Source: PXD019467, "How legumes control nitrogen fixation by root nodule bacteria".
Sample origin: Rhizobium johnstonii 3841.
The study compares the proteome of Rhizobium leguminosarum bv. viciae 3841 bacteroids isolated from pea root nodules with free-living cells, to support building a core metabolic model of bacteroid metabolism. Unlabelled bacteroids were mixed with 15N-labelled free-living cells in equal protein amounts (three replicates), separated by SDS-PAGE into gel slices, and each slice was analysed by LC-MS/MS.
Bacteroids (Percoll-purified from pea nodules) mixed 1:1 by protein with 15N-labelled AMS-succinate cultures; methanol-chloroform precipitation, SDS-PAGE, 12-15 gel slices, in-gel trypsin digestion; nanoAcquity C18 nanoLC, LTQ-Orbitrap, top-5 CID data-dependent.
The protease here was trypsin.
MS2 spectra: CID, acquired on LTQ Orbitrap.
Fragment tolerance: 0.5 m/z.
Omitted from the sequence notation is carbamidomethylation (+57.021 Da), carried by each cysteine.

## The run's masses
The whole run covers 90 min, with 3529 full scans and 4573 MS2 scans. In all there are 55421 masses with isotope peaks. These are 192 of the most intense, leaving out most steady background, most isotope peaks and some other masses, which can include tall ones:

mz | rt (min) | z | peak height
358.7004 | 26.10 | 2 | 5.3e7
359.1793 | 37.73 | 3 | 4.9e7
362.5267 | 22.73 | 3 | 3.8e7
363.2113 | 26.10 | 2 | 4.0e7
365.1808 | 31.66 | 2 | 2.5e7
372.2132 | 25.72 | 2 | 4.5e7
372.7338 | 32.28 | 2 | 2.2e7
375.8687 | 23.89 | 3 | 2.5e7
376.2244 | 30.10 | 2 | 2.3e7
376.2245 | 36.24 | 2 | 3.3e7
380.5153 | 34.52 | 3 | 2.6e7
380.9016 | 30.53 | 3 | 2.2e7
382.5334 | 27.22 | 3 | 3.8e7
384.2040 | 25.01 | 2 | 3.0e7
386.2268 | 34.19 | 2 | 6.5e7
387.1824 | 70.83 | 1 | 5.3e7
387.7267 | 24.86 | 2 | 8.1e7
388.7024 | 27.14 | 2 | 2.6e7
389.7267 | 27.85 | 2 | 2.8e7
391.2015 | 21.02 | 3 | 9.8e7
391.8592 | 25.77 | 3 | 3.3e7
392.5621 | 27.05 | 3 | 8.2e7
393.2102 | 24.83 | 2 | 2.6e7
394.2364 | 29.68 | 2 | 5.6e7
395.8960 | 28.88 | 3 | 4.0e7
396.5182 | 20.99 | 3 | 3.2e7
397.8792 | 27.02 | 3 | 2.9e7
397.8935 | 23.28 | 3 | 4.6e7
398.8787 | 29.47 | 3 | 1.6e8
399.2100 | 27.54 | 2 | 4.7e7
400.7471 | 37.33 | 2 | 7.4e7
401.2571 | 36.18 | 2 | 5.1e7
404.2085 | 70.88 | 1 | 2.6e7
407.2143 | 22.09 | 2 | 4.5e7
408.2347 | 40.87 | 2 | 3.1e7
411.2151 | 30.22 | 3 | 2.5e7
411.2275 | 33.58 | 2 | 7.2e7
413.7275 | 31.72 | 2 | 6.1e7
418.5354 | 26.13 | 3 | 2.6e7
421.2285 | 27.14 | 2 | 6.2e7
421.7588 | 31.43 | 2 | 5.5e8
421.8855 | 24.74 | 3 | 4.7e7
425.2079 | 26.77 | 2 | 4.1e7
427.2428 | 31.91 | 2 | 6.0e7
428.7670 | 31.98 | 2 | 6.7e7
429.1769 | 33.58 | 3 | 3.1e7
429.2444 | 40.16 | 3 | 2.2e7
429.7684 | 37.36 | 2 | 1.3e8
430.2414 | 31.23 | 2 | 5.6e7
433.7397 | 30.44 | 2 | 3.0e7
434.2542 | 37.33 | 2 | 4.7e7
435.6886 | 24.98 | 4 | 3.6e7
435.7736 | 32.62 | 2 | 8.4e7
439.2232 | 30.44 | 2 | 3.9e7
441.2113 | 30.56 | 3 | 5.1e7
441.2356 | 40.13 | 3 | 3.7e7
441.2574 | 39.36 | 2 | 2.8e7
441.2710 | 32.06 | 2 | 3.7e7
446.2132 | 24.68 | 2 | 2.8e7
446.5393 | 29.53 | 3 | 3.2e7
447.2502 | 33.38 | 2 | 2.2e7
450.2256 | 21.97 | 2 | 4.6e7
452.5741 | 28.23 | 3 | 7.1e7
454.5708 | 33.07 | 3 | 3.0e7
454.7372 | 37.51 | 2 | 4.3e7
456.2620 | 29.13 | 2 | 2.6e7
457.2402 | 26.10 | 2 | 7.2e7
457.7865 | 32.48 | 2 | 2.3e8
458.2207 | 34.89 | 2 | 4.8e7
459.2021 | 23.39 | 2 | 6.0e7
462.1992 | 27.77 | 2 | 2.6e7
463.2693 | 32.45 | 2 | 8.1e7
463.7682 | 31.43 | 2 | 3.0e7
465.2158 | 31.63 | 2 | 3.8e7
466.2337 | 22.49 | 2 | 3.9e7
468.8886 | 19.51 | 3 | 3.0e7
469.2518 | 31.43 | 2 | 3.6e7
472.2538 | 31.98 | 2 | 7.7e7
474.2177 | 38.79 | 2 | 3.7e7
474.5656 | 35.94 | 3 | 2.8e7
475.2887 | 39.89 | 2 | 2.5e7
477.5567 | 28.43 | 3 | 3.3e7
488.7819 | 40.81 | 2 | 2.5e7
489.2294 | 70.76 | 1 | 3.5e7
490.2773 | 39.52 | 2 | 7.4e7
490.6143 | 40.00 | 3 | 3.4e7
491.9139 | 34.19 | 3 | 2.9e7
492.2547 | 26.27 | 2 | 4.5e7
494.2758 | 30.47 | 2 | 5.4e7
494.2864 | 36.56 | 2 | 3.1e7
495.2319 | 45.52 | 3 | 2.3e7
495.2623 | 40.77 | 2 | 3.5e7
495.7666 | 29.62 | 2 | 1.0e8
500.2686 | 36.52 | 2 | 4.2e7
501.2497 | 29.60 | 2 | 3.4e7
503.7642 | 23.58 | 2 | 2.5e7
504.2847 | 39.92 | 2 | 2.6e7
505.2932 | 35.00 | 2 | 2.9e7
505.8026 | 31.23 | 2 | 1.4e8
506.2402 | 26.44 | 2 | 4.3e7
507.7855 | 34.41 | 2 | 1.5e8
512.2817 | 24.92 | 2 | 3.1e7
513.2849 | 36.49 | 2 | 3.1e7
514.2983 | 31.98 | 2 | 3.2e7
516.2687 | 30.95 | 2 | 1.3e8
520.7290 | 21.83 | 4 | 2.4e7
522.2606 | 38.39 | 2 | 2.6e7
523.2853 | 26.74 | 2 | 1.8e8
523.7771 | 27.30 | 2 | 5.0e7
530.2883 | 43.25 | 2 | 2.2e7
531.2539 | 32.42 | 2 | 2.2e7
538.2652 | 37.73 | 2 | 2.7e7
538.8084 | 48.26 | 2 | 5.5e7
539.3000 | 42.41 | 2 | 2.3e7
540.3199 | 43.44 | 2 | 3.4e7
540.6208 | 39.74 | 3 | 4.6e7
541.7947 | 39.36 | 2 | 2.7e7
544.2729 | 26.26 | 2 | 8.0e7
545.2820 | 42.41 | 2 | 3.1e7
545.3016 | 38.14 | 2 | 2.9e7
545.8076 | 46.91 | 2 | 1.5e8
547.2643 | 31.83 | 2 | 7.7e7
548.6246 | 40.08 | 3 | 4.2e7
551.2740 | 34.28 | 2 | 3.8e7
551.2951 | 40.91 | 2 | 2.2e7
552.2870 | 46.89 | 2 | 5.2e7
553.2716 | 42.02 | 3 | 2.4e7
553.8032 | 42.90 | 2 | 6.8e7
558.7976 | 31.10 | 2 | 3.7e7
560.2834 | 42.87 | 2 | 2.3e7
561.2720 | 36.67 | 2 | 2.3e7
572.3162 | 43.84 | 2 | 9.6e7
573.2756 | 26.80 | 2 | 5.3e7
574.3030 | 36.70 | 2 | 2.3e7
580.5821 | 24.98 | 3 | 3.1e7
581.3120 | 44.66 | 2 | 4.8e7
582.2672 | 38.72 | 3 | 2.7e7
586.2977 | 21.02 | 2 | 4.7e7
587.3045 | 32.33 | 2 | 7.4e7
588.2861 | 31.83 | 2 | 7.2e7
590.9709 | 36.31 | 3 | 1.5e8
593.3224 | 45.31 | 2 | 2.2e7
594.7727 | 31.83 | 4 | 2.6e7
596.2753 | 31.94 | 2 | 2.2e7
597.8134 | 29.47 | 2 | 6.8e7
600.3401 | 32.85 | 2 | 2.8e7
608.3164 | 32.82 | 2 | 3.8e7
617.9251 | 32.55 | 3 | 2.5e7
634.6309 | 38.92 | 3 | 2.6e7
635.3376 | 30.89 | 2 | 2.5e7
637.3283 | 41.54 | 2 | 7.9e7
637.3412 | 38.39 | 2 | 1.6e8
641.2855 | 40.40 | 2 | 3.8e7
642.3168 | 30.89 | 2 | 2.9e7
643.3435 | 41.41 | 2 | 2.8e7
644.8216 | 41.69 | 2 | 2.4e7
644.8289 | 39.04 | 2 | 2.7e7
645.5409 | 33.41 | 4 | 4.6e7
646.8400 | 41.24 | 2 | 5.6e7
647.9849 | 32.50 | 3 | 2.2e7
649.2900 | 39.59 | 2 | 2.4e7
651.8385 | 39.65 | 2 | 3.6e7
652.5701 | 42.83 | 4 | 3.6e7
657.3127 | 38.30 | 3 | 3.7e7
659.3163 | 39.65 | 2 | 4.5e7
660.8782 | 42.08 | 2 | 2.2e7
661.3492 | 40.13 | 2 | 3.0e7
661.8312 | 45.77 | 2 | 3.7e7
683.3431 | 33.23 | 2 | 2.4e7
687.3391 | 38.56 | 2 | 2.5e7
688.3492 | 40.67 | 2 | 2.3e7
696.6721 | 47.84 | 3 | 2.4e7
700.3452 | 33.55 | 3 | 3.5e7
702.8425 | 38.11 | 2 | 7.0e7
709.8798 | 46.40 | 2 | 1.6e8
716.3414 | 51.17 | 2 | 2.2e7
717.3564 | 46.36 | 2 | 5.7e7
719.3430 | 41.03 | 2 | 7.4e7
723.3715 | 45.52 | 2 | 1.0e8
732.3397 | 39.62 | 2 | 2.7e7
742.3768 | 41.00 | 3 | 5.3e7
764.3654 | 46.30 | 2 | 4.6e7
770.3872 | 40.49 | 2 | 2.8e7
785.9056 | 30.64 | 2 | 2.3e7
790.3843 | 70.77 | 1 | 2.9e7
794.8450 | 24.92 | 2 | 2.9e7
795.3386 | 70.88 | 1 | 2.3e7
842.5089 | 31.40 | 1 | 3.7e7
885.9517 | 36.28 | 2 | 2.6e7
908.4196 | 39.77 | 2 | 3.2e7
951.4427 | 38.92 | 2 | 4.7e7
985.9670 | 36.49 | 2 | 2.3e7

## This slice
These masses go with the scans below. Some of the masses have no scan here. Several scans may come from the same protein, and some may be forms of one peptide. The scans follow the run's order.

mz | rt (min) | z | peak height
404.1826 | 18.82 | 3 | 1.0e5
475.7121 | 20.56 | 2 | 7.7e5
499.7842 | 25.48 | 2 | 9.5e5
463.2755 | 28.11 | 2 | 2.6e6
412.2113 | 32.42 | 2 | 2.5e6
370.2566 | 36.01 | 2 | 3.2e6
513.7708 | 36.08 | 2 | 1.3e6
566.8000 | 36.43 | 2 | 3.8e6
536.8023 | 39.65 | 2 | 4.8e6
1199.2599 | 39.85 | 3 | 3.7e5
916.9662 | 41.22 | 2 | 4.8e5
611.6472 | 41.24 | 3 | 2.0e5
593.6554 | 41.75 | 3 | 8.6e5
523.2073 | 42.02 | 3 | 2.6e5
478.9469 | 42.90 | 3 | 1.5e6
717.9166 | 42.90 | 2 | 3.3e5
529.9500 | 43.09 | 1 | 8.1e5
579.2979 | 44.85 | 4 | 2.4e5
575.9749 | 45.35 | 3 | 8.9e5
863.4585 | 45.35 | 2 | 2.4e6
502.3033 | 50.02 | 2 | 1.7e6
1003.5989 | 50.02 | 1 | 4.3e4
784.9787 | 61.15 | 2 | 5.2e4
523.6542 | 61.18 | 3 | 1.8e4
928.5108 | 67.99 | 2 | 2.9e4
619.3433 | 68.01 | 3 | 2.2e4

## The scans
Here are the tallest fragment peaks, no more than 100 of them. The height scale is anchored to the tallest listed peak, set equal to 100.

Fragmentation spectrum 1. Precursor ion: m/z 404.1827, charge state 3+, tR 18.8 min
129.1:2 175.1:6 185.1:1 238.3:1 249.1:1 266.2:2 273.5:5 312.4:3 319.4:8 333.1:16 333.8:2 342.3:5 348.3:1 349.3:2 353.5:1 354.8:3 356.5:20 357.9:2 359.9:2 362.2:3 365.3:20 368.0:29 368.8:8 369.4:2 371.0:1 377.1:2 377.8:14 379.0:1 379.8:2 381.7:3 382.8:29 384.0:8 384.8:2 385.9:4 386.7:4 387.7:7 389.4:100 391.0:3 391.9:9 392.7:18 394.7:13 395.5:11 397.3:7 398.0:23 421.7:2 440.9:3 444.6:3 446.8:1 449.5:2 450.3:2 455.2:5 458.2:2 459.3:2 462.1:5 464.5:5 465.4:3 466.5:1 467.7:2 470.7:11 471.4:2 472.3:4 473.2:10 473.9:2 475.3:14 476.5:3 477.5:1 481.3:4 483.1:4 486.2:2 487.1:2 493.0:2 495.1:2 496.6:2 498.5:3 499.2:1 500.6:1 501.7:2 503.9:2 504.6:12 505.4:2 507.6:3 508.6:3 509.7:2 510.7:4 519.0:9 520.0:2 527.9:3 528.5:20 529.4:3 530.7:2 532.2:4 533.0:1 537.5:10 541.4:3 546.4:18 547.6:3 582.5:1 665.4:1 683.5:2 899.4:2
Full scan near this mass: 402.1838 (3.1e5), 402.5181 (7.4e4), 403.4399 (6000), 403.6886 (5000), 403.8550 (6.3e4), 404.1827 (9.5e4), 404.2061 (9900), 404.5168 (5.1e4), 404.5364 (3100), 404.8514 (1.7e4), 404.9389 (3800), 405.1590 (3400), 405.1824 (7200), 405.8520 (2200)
Matched peaks: 312.4: y2, 475.3: y3, 546.4: y4, 342.3: y5^2+, 473.2: y7^2+, 537.5: y8^2+, 266.2: b2, 397.3: b3, 333.1: b5^2+, 899.4: b7, 450.3: b7^2+, 519.0: b8^2+, 528.5: b4 or y8-H2O^2+, 476.5: y3 iso1
ID: HQMMHAYHR
Chance of being right: 99%

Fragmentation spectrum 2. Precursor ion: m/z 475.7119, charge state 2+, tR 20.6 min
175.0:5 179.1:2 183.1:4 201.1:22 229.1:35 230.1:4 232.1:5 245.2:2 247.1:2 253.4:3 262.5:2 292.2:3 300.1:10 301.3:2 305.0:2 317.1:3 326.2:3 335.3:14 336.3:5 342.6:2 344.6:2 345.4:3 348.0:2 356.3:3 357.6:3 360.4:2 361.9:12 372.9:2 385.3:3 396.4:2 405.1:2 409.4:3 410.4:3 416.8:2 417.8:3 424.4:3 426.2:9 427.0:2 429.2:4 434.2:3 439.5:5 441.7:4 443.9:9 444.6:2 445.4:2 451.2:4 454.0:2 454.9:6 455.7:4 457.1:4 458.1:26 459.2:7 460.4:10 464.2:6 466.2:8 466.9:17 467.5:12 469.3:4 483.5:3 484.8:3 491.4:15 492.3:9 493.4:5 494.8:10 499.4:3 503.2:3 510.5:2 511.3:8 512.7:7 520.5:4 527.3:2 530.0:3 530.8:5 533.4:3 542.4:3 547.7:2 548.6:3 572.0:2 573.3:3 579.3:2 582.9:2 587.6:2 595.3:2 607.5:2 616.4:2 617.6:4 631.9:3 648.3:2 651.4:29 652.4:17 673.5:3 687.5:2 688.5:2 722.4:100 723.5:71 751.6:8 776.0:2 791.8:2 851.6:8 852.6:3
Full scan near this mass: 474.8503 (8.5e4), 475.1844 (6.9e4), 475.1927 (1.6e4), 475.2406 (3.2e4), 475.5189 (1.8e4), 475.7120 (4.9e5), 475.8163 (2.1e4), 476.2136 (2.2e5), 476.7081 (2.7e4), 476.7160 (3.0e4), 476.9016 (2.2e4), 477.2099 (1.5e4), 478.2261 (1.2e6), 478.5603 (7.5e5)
Matched peaks: 335.3: y2, 434.2: y3, 491.4: y4, 651.4: y5, 722.4: y6, 361.9: y6^2+, 426.2: y7^2+, 229.1: b2, 300.1: b3, 460.4: b4, 499.4: b5-H2O, 201.1: a2, 466.9: parent-H2O^2+, 652.4: y5 iso1
ID: VEACGVCR
Chance of being right: 99%

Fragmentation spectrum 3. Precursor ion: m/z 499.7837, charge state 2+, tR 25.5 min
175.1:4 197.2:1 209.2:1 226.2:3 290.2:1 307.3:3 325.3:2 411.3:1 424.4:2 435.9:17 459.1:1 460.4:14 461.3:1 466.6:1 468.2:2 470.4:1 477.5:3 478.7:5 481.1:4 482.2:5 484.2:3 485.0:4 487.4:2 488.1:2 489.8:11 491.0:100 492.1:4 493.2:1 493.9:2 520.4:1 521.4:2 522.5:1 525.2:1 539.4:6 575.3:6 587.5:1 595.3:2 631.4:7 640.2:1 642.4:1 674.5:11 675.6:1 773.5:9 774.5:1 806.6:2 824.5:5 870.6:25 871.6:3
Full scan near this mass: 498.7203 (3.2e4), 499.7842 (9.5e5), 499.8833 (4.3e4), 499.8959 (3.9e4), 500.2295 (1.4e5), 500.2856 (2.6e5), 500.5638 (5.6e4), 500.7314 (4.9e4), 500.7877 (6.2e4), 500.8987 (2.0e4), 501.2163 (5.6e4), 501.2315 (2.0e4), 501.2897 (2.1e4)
Matched peaks: 175.1: y1, 460.4: y4, 575.3: y5, 674.5: y6, 773.5: y7, 870.6: y8, 435.9: y8^2+, 226.2: b2, 424.4: b4, 539.4: b5, 824.5: b8, 307.3: b3-H2O, 521.4: b5-H2O, 491.0: parent-H2O^2+, 461.3: y4 iso1, 675.6: y6 iso1, 774.5: y7 iso1, 871.6: y8 iso1
ID: KPVVDGLDR
Chance of being right: 99%

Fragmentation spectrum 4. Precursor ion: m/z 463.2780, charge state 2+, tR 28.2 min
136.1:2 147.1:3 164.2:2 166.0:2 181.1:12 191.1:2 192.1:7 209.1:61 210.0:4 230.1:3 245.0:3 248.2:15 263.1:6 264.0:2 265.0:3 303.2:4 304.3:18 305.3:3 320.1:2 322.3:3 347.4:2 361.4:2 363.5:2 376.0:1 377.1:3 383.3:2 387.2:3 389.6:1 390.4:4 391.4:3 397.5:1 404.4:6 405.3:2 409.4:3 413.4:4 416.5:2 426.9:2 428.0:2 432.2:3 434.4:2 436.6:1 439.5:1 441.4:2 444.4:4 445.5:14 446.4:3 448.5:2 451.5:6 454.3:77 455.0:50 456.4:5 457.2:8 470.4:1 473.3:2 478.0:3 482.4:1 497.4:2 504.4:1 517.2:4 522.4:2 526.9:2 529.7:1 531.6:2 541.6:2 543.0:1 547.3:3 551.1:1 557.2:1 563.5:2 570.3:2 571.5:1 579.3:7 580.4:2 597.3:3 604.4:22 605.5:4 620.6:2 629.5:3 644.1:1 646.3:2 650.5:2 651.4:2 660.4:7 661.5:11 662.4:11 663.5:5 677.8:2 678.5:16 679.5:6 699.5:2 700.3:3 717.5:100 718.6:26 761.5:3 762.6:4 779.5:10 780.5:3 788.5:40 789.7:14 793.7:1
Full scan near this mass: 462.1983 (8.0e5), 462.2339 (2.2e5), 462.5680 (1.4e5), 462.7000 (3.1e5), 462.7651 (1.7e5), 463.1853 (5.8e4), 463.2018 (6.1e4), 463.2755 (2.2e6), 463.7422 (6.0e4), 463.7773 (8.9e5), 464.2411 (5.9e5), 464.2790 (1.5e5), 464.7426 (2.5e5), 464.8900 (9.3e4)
Matched peaks: 147.1: y1, 248.2: y2, 604.4: y6, 717.5: y7, 788.5: y8, 209.1: b2, 322.3: b3, 579.3: b6, 678.5: b7, 779.5: b8, 699.5: y7-H2O, 191.1: b2-H2O, 304.3: b3-H2O, 660.4: b7-H2O, 761.5: b8-H2O, 181.1: a2, 650.5: a7, 454.3: parent-H2O^2+, 580.4: b6 iso1, 605.5: y6 iso1, 679.5: b7 iso1, 718.6: y7 iso1, 780.5: b8 iso1
ID: HALSLGVTK
Chance of being right: 99%

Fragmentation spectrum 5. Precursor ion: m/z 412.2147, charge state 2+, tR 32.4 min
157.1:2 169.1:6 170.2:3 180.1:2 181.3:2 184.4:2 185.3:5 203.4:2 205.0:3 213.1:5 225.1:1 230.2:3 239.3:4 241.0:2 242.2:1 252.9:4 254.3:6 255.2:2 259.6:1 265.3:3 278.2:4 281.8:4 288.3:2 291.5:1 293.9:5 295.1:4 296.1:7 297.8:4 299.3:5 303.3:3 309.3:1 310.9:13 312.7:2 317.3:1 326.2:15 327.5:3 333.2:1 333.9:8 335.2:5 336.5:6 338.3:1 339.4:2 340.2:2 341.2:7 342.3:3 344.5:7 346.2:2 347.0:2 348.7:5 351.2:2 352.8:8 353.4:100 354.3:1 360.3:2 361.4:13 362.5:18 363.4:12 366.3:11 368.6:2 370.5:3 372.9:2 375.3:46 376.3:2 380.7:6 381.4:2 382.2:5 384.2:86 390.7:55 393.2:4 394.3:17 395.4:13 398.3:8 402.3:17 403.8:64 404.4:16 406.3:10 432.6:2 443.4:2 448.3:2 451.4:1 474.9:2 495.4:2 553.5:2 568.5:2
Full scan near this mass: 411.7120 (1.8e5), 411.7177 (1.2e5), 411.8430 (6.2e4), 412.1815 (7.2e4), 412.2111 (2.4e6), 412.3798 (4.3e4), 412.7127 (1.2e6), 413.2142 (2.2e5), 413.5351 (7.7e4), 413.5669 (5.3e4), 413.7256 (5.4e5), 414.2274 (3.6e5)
Matched peaks: -
ID: not identified

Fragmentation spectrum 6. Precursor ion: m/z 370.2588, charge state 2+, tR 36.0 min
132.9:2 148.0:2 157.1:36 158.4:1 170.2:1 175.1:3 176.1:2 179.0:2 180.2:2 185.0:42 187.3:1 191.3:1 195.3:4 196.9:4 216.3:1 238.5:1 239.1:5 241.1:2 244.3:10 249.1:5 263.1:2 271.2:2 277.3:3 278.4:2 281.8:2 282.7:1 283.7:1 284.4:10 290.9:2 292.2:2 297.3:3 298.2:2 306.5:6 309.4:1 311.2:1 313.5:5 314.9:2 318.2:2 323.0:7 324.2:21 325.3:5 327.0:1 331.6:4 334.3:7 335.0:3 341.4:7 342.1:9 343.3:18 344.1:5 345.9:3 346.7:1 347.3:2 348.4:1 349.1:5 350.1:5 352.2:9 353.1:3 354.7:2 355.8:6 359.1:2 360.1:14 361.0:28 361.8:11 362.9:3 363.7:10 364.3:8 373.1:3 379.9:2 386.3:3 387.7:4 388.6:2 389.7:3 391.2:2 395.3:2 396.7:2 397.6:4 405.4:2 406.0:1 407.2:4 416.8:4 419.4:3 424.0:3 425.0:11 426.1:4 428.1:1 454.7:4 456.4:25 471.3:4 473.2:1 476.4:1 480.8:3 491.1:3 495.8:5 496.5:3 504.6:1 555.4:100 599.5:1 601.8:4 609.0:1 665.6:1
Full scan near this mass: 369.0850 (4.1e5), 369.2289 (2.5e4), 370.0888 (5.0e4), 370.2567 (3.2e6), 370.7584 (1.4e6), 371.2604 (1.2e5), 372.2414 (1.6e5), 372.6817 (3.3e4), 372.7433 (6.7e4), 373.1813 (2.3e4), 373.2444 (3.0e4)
Matched peaks: 244.3: y2, 343.3: y3, 456.4: y4, 555.4: y5, 185.0: b2, 284.4: b3, 496.5: b5, 157.1: a2
ID: ALVLVPK
Chance of being right: 45%

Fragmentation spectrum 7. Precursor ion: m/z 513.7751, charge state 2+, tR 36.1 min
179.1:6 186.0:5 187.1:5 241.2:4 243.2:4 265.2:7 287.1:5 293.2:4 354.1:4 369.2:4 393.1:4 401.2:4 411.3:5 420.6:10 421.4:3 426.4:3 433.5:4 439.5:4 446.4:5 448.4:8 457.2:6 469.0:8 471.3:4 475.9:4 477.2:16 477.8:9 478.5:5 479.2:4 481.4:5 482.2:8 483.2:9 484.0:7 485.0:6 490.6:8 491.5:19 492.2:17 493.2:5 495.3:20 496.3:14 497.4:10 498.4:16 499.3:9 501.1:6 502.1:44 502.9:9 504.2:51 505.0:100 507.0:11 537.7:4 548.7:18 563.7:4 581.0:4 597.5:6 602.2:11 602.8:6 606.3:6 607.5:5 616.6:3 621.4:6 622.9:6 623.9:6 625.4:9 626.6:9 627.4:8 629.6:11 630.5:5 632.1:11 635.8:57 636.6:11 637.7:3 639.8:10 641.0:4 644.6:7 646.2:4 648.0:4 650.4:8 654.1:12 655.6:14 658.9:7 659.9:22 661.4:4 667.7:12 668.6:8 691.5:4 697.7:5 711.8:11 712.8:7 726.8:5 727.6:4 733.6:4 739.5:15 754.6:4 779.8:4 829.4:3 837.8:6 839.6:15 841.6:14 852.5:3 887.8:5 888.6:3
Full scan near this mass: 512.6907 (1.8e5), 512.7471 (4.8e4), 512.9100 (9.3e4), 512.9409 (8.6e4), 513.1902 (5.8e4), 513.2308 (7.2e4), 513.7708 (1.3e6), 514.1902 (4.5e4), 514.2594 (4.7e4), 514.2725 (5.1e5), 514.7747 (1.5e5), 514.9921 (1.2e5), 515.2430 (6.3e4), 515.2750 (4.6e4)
Matched peaks: 492.2: y4, 655.6: y5, 754.6: y6, 841.6: y7, 606.3: b6, 852.5: b8, 505.0: parent-H2O^2+, 493.2: y4 iso1
ID: GQSVYAFVR
Chance of being right: 75%

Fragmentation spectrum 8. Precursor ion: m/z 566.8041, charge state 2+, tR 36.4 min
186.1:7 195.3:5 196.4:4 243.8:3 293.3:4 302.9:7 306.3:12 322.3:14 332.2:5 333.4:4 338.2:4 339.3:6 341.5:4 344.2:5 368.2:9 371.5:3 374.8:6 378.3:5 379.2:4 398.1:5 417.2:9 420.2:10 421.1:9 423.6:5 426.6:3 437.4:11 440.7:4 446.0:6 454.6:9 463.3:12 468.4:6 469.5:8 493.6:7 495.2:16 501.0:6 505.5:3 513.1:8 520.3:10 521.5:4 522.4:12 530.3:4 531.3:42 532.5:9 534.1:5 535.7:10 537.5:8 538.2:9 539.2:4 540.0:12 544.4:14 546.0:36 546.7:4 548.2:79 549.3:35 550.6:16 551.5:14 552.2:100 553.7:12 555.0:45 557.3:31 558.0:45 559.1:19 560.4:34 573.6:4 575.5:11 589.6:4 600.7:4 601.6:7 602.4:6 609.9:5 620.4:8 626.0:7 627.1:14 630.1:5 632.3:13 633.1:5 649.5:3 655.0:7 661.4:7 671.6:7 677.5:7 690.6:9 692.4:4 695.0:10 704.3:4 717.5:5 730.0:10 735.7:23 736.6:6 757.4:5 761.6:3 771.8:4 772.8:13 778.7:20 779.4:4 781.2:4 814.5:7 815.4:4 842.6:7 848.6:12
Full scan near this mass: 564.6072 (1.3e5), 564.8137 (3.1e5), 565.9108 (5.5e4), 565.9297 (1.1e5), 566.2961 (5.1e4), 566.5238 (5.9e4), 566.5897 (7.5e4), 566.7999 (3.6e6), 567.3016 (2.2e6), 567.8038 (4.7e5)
Matched peaks: 575.5: y5, 735.7: y6, 848.6: y7, 531.3: y9^2+, 186.1: b2, 842.6: b8-NH3, 558.0: parent-H2O^2+, 736.6: y6 iso1
ID: ANVICPGFVR
Chance of being right: 90%

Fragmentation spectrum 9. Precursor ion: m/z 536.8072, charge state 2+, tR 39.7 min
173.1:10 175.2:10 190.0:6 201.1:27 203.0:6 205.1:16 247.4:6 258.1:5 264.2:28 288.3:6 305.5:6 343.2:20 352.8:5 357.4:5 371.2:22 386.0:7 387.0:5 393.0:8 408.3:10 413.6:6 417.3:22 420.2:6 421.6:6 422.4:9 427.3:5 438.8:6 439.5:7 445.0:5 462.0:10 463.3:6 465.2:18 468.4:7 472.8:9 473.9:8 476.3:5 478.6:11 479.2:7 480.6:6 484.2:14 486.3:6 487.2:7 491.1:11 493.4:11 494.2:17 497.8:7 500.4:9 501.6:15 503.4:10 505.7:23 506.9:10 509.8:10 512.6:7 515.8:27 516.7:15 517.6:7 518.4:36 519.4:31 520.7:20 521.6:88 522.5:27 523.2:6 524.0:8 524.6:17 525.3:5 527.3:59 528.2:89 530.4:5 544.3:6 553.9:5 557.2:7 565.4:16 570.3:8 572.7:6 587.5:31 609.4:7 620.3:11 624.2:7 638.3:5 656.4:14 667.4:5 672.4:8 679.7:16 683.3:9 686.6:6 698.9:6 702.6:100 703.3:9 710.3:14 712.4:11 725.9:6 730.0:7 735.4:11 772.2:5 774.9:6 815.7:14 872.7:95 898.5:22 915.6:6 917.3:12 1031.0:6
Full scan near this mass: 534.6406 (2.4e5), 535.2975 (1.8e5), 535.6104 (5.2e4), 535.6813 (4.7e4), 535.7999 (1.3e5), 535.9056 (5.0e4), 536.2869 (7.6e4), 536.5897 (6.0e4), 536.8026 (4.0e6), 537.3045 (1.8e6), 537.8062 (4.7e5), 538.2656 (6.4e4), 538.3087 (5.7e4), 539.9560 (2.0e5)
Matched peaks: 175.2: y1, 288.3: y2, 417.3: y3, 587.5: y5, 702.6: y6, 815.7: y7, 408.3: y7^2+, 872.7: y8, 493.4: y9^2+, 201.1: b2, 258.1: b3, 371.2: b4, 486.3: b5, 656.4: b7, 898.5: b9, 468.4: b5-H2O, 173.1: a2, 528.2: parent-H2O^2+
ID: SLGIDAVEIR
Chance of being right: 99%

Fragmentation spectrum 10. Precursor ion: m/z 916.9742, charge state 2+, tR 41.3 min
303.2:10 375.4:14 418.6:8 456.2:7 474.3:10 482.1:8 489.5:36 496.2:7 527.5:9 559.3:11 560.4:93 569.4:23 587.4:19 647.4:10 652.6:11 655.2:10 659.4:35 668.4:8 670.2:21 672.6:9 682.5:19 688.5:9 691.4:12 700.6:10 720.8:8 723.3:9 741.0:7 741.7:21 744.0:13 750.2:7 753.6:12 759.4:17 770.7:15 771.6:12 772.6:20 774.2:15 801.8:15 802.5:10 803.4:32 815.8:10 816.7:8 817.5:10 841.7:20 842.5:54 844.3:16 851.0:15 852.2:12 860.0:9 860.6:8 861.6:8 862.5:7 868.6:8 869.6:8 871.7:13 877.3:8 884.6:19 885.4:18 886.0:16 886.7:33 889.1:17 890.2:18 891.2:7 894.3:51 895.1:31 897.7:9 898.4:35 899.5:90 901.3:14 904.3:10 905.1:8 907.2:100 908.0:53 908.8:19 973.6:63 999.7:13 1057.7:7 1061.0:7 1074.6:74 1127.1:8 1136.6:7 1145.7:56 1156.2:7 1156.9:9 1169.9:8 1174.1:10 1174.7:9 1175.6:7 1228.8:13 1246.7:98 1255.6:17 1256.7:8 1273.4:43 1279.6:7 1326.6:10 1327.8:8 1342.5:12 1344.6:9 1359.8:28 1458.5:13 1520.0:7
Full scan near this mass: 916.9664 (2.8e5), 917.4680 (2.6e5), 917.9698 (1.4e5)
Matched peaks: 375.4: y3, 489.5: y4, 560.4: y5, 659.4: y6, 772.6: y7, 886.7: y8, 973.6: y9, 1074.6: y10, 1145.7: y11, 1246.7: y12, 1359.8: y13, 1520.0: y14, 474.3: b6, 587.4: b7, 688.5: b8, 759.4: b9, 1174.7: b13, 1344.6: b15, 868.6: y8-H2O, 1057.7: y10-NH3, 456.2: b6-H2O, 569.4: b7-H2O, 842.5: b10-H2O, 1255.6: b14-H2O, 559.3: a7, 1175.6: b13 iso1
ID: AGGAGCITATSNLVANSLR
Chance of being right: 99%

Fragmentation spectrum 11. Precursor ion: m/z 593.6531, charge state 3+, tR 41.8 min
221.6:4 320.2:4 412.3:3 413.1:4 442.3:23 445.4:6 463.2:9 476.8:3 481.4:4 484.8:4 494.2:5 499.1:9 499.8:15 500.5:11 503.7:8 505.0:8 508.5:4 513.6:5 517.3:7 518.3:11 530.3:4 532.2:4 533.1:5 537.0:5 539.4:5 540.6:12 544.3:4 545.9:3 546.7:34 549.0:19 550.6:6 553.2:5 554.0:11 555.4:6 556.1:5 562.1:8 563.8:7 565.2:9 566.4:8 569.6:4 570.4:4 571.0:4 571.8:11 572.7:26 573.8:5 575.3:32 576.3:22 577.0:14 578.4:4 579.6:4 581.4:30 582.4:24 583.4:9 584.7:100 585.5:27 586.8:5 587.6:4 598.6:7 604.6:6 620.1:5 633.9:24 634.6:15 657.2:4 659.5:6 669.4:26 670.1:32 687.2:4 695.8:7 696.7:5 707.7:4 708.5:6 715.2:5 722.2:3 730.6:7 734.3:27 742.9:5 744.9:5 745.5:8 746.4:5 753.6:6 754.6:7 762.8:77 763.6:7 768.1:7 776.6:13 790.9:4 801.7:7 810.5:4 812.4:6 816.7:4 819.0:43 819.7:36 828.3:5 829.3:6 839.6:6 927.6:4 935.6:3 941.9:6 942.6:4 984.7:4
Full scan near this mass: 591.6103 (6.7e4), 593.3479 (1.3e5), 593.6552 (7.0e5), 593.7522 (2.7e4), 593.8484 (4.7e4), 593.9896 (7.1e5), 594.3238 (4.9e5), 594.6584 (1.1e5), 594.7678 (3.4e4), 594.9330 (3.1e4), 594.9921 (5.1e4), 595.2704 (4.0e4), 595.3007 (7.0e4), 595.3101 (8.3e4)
Matched peaks: 745.5: y7, 549.0: y10^2+, 633.9: y12^2+, 734.3: y14^2+, 762.8: y15^2+, 819.0: y16^2+, 570.4: b7, 935.6: b10, 442.3: y4 or b5, 546.7: b12^2+ or y16^3+, 669.4: y13^2+ or b14^2+, 746.4: y7 iso1
ID: AALGEAGIDHVGVFPAVR
Chance of being right: 99%

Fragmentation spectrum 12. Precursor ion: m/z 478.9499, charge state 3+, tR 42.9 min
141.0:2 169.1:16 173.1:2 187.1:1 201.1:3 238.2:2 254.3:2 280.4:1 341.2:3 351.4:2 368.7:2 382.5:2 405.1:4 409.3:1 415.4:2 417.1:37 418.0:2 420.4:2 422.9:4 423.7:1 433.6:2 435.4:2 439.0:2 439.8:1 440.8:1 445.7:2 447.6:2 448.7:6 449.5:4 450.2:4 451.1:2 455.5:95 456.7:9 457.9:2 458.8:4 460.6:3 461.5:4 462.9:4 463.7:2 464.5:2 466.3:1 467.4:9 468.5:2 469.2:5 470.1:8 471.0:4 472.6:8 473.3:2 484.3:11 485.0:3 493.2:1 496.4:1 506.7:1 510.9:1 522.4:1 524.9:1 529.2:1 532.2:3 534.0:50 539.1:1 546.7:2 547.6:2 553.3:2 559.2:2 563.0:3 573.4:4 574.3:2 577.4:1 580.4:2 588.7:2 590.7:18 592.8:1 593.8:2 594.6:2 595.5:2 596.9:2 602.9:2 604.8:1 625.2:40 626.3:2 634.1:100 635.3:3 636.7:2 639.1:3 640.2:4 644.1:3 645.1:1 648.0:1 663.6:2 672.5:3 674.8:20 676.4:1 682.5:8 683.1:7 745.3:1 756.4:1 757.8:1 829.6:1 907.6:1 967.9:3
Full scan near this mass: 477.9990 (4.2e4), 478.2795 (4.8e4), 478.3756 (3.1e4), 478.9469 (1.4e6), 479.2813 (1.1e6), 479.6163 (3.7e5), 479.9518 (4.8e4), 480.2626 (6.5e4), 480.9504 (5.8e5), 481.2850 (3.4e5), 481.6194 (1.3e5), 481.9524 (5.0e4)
Matched peaks: 573.4: y5, 672.5: y6, 484.3: y9^2+, 534.0: y10^2+, 590.7: y11^2+, 634.1: y12^2+, 682.5: y13^2+, 455.5: y13^3+, 169.1: b2, 382.5: b8^2+, 417.1: y12-H2O^3+, 625.2: y12-H2O^2+ or y12-NH3^2+, 574.3: y5 iso1
ID: APSLVASHVEALLK
Chance of being right: 99%

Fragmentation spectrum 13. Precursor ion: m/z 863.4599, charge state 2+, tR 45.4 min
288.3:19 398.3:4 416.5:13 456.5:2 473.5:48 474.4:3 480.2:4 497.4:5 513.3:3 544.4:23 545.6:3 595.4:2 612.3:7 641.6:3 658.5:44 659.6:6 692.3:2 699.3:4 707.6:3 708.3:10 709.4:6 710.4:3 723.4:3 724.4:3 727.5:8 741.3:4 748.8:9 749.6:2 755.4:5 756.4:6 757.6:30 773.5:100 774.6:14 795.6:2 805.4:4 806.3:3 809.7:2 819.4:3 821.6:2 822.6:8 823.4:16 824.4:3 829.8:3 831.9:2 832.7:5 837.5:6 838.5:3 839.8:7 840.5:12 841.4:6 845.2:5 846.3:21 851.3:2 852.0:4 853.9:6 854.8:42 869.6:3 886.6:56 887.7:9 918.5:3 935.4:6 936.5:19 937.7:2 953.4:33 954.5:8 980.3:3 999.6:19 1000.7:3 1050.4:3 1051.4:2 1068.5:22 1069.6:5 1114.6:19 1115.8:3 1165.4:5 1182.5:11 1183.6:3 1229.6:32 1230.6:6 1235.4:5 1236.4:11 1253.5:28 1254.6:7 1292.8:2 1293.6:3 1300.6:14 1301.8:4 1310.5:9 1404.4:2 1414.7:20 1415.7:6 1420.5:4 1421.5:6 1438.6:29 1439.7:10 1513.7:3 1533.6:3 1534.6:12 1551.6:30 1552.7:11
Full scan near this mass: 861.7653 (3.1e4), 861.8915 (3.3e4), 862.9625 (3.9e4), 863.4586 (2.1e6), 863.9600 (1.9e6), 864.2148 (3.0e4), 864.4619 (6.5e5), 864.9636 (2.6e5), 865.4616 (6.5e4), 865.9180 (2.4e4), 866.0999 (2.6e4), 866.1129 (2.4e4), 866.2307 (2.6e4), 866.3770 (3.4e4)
Matched peaks: 288.3: y2, 416.5: y3, 473.5: y4, 544.4: y5, 658.5: y6, 773.5: y7, 886.6: y8, 999.6: y9, 1114.6: y10, 1229.6: y11, 1300.6: y12, 1414.7: y13, 708.3: y13^2+, 1513.7: y14, 757.6: y14^2+, 497.4: b5, 612.3: b6, 727.5: b7, 840.5: b8, 953.4: b9, 1068.5: b10, 1182.5: b11, 1253.5: b12, 1310.5: b13, 1438.6: b14, 1551.6: b15, 755.4: y7-H2O, 756.4: y7-NH3, 480.2: b5-NH3, 595.4: b6-NH3, 822.6: b8-H2O, 823.4: b8-NH3, 935.4: b9-H2O, 936.5: b9-NH3, 1293.6: b13-NH3, 854.8: parent-H2O^2+, 474.4: y4 iso1, 545.6: y5 iso1, 659.6: y6 iso1, 774.6: y7 iso1, 824.4: b8-NH3 iso1, 841.4: b8 iso1, 887.7: y8 iso1, 937.7: b9-NH3 iso1, 954.5: b9 iso1, 1000.7: y9 iso1, 1069.6: b10 iso1, 1115.8: y10 iso1, 1183.6: b11 iso1, 1230.6: y11 iso1, 1254.6: b12 iso1, 1301.8: y12 iso1, 1415.7: y13 iso1, 1439.7: b14 iso1, 1552.7: b15 iso1
ID: VLVNADDLLDNAGQLR
Chance of being right: 99%

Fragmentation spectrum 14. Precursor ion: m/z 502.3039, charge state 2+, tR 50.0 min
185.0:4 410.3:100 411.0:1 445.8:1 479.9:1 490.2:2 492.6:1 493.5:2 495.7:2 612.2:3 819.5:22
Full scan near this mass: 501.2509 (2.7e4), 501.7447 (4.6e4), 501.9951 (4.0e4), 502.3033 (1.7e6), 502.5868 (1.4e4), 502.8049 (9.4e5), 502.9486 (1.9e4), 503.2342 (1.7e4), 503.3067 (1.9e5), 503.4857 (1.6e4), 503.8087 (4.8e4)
Matched peaks: 819.5: y7, 410.3: y7^2+, 185.0: b2
ID: IAPMIALFK
Chance of being right: 90%

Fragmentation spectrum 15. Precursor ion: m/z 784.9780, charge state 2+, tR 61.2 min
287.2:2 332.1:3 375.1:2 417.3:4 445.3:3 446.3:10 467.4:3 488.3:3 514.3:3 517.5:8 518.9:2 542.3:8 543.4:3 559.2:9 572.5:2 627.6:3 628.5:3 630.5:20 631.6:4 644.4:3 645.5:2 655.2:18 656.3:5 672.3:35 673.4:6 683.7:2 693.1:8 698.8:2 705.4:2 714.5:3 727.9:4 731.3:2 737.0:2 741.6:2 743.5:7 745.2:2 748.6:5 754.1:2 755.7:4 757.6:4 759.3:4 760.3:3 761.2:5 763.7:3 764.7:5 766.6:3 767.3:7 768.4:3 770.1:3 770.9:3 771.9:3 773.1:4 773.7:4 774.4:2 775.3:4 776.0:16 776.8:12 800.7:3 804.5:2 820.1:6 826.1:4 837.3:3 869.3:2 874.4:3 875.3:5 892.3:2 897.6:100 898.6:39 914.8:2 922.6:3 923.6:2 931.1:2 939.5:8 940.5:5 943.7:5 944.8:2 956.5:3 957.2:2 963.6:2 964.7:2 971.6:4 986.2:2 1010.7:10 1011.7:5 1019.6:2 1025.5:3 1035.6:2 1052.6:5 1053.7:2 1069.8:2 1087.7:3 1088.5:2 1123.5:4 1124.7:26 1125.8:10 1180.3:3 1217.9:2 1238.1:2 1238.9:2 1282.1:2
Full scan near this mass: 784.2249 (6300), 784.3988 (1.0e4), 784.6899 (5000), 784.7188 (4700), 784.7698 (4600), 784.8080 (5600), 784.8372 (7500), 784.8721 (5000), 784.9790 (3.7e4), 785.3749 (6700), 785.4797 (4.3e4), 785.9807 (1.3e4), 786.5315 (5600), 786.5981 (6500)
Matched peaks: 446.3: y4, 517.5: y5, 630.5: y6, 743.5: y7, 897.6: y9, 1010.7: y10, 1124.7: y11, 445.3: b4, 559.2: b5, 672.3: b6, 939.5: b9, 542.3: b5-NH3, 922.6: b9-NH3, 1035.6: b10-NH3, 417.3: a4, 644.4: a6, 776.0: parent-H2O^2+, 543.4: b5-NH3 iso1, 631.6: y6 iso1, 673.4: b6 iso1, 898.6: y9 iso1, 923.6: b9-NH3 iso1, 940.5: b9 iso1, 1011.7: y10 iso1, 1125.8: y11 iso1
ID: IAFINLPGILAGTLR
Chance of being right: 99%

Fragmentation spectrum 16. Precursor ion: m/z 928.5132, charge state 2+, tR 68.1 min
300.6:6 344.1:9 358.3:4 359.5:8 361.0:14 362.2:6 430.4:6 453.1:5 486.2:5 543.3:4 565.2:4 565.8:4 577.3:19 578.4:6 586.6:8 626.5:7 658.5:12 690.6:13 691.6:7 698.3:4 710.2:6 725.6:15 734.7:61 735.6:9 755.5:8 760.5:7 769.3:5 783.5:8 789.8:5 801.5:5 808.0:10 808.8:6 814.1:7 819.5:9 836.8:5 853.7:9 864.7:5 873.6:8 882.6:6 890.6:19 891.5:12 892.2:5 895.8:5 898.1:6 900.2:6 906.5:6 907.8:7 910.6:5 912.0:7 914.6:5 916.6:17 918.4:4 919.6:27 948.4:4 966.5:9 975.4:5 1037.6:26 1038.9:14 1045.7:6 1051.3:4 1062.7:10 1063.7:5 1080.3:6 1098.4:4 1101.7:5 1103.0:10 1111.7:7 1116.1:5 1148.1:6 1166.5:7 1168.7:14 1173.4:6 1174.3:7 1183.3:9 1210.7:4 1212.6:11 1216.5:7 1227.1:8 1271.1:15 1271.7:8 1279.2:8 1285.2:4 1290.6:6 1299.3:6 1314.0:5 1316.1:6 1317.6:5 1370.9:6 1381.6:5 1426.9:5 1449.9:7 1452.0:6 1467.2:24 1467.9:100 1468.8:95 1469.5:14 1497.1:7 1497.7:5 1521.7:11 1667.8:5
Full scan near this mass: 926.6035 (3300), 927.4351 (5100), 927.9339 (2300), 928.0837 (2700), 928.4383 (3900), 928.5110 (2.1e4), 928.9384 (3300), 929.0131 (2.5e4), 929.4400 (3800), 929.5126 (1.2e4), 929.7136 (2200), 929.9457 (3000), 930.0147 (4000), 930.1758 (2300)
Matched peaks: 359.5: y3, 430.4: y4, 577.3: y5, 690.6: y6, 890.6: y8, 1037.6: y9, 1168.7: y10, 1370.9: y12, 1467.9: y13, 734.7: y13^2+, 808.0: y14^2+, 486.2: b5, 819.5: b8, 966.5: b9, 1166.5: b11, 1426.9: b13, 1497.7: b14, 873.6: y8-NH3, 1449.9: y13-H2O, 725.6: y13-H2O^2+, 801.5: b8-H2O, 948.4: b9-H2O, 919.6: parent-H2O^2+, 578.4: y5 iso1, 691.6: y6 iso1, 891.5: y8 iso1, 1468.8: y13 iso1
ID: ALGFPTTMFTVLFALAR
Chance of being right: 99%

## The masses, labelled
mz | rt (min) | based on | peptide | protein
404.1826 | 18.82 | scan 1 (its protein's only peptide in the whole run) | HQMMHAYHR | pip1 (rests on one peptide)
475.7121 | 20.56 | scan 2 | VEACGVCR | adh
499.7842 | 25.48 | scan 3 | KPVVDGLDR | mocC
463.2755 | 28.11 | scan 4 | HALSLGVTK | Dihydrodipicolinate synthase (Q1M8Q7)
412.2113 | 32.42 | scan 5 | unassigned | -
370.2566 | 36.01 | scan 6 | ALVLVPK (only a guess) | Xylose isomerase-like TIM barrel domain-containing protein (Q1M5B1), if the peptide is right
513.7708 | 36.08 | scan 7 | GQSVYAFVR (uncertain) | adh, if the peptide is right
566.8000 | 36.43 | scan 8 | ANVICPGFVR | bdhA2
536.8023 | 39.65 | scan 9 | SLGIDAVEIR | Xylose isomerase-like TIM barrel domain-containing protein (Q1M5B1)
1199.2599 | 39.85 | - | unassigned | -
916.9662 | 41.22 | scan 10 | AGGAGCITATSNLVANSLR | Dihydrodipicolinate synthase (Q1M8Q7)
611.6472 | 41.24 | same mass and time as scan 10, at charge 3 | AGGAGCITATSNLVANSLR | Dihydrodipicolinate synthase (Q1M8Q7)
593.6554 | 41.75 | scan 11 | AALGEAGIDHVGVFPAVR | LacI family transcriptional regulator (Q1M3R0)
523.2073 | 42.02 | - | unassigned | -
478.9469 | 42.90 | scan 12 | APSLVASHVEALLK | LacI family transcriptional regulator (Q1M3R0)
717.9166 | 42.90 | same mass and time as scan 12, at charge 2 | APSLVASHVEALLK | LacI family transcriptional regulator (Q1M3R0)
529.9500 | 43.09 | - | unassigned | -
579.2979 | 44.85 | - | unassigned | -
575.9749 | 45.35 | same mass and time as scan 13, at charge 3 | VLVNADDLLDNAGQLR | Xylose isomerase-like TIM barrel domain-containing protein (Q1M5B1)
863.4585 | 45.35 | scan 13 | VLVNADDLLDNAGQLR | Xylose isomerase-like TIM barrel domain-containing protein (Q1M5B1)
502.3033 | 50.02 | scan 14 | IAPMIALFK | mocC
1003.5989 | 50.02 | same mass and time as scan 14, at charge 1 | IAPMIALFK | mocC
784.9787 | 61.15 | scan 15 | IAFINLPGILAGTLR | LacI family transcriptional regulator (Q1M3R0)
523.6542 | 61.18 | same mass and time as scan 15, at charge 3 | IAFINLPGILAGTLR | LacI family transcriptional regulator (Q1M3R0)
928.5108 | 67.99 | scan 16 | ALGFPTTMFTVLFALAR | ccsA
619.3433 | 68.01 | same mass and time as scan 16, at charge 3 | ALGFPTTMFTVLFALAR | ccsA

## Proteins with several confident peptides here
- Scans 3 and 14: 2 peptides of Rhizopine catabolism protein (mocC, Q1MJ72). These scans cover residues 88-96 and 216-224 of its 307 residues.
- Scans 4 and 10: 2 peptides of Dihydrodipicolinate synthase (pRL90100, Q1M8Q7). These scans cover residues 95-103 and 206-224 of its 301 residues.
- Scans 9 and 13: 2 peptides of Xylose isomerase-like TIM barrel domain-containing protein (pRL110624, Q1M5B1). These scans cover residues 27-36 and 214-229 of its 270 residues. Scan 6 may belong here too.
- Scans 11, 12 and 15: 3 peptides of LacI family transcriptional regulator (pRL120555, Q1M3R0). These scans cover residues 184-198, 204-221 and 229-242 of its 336 residues.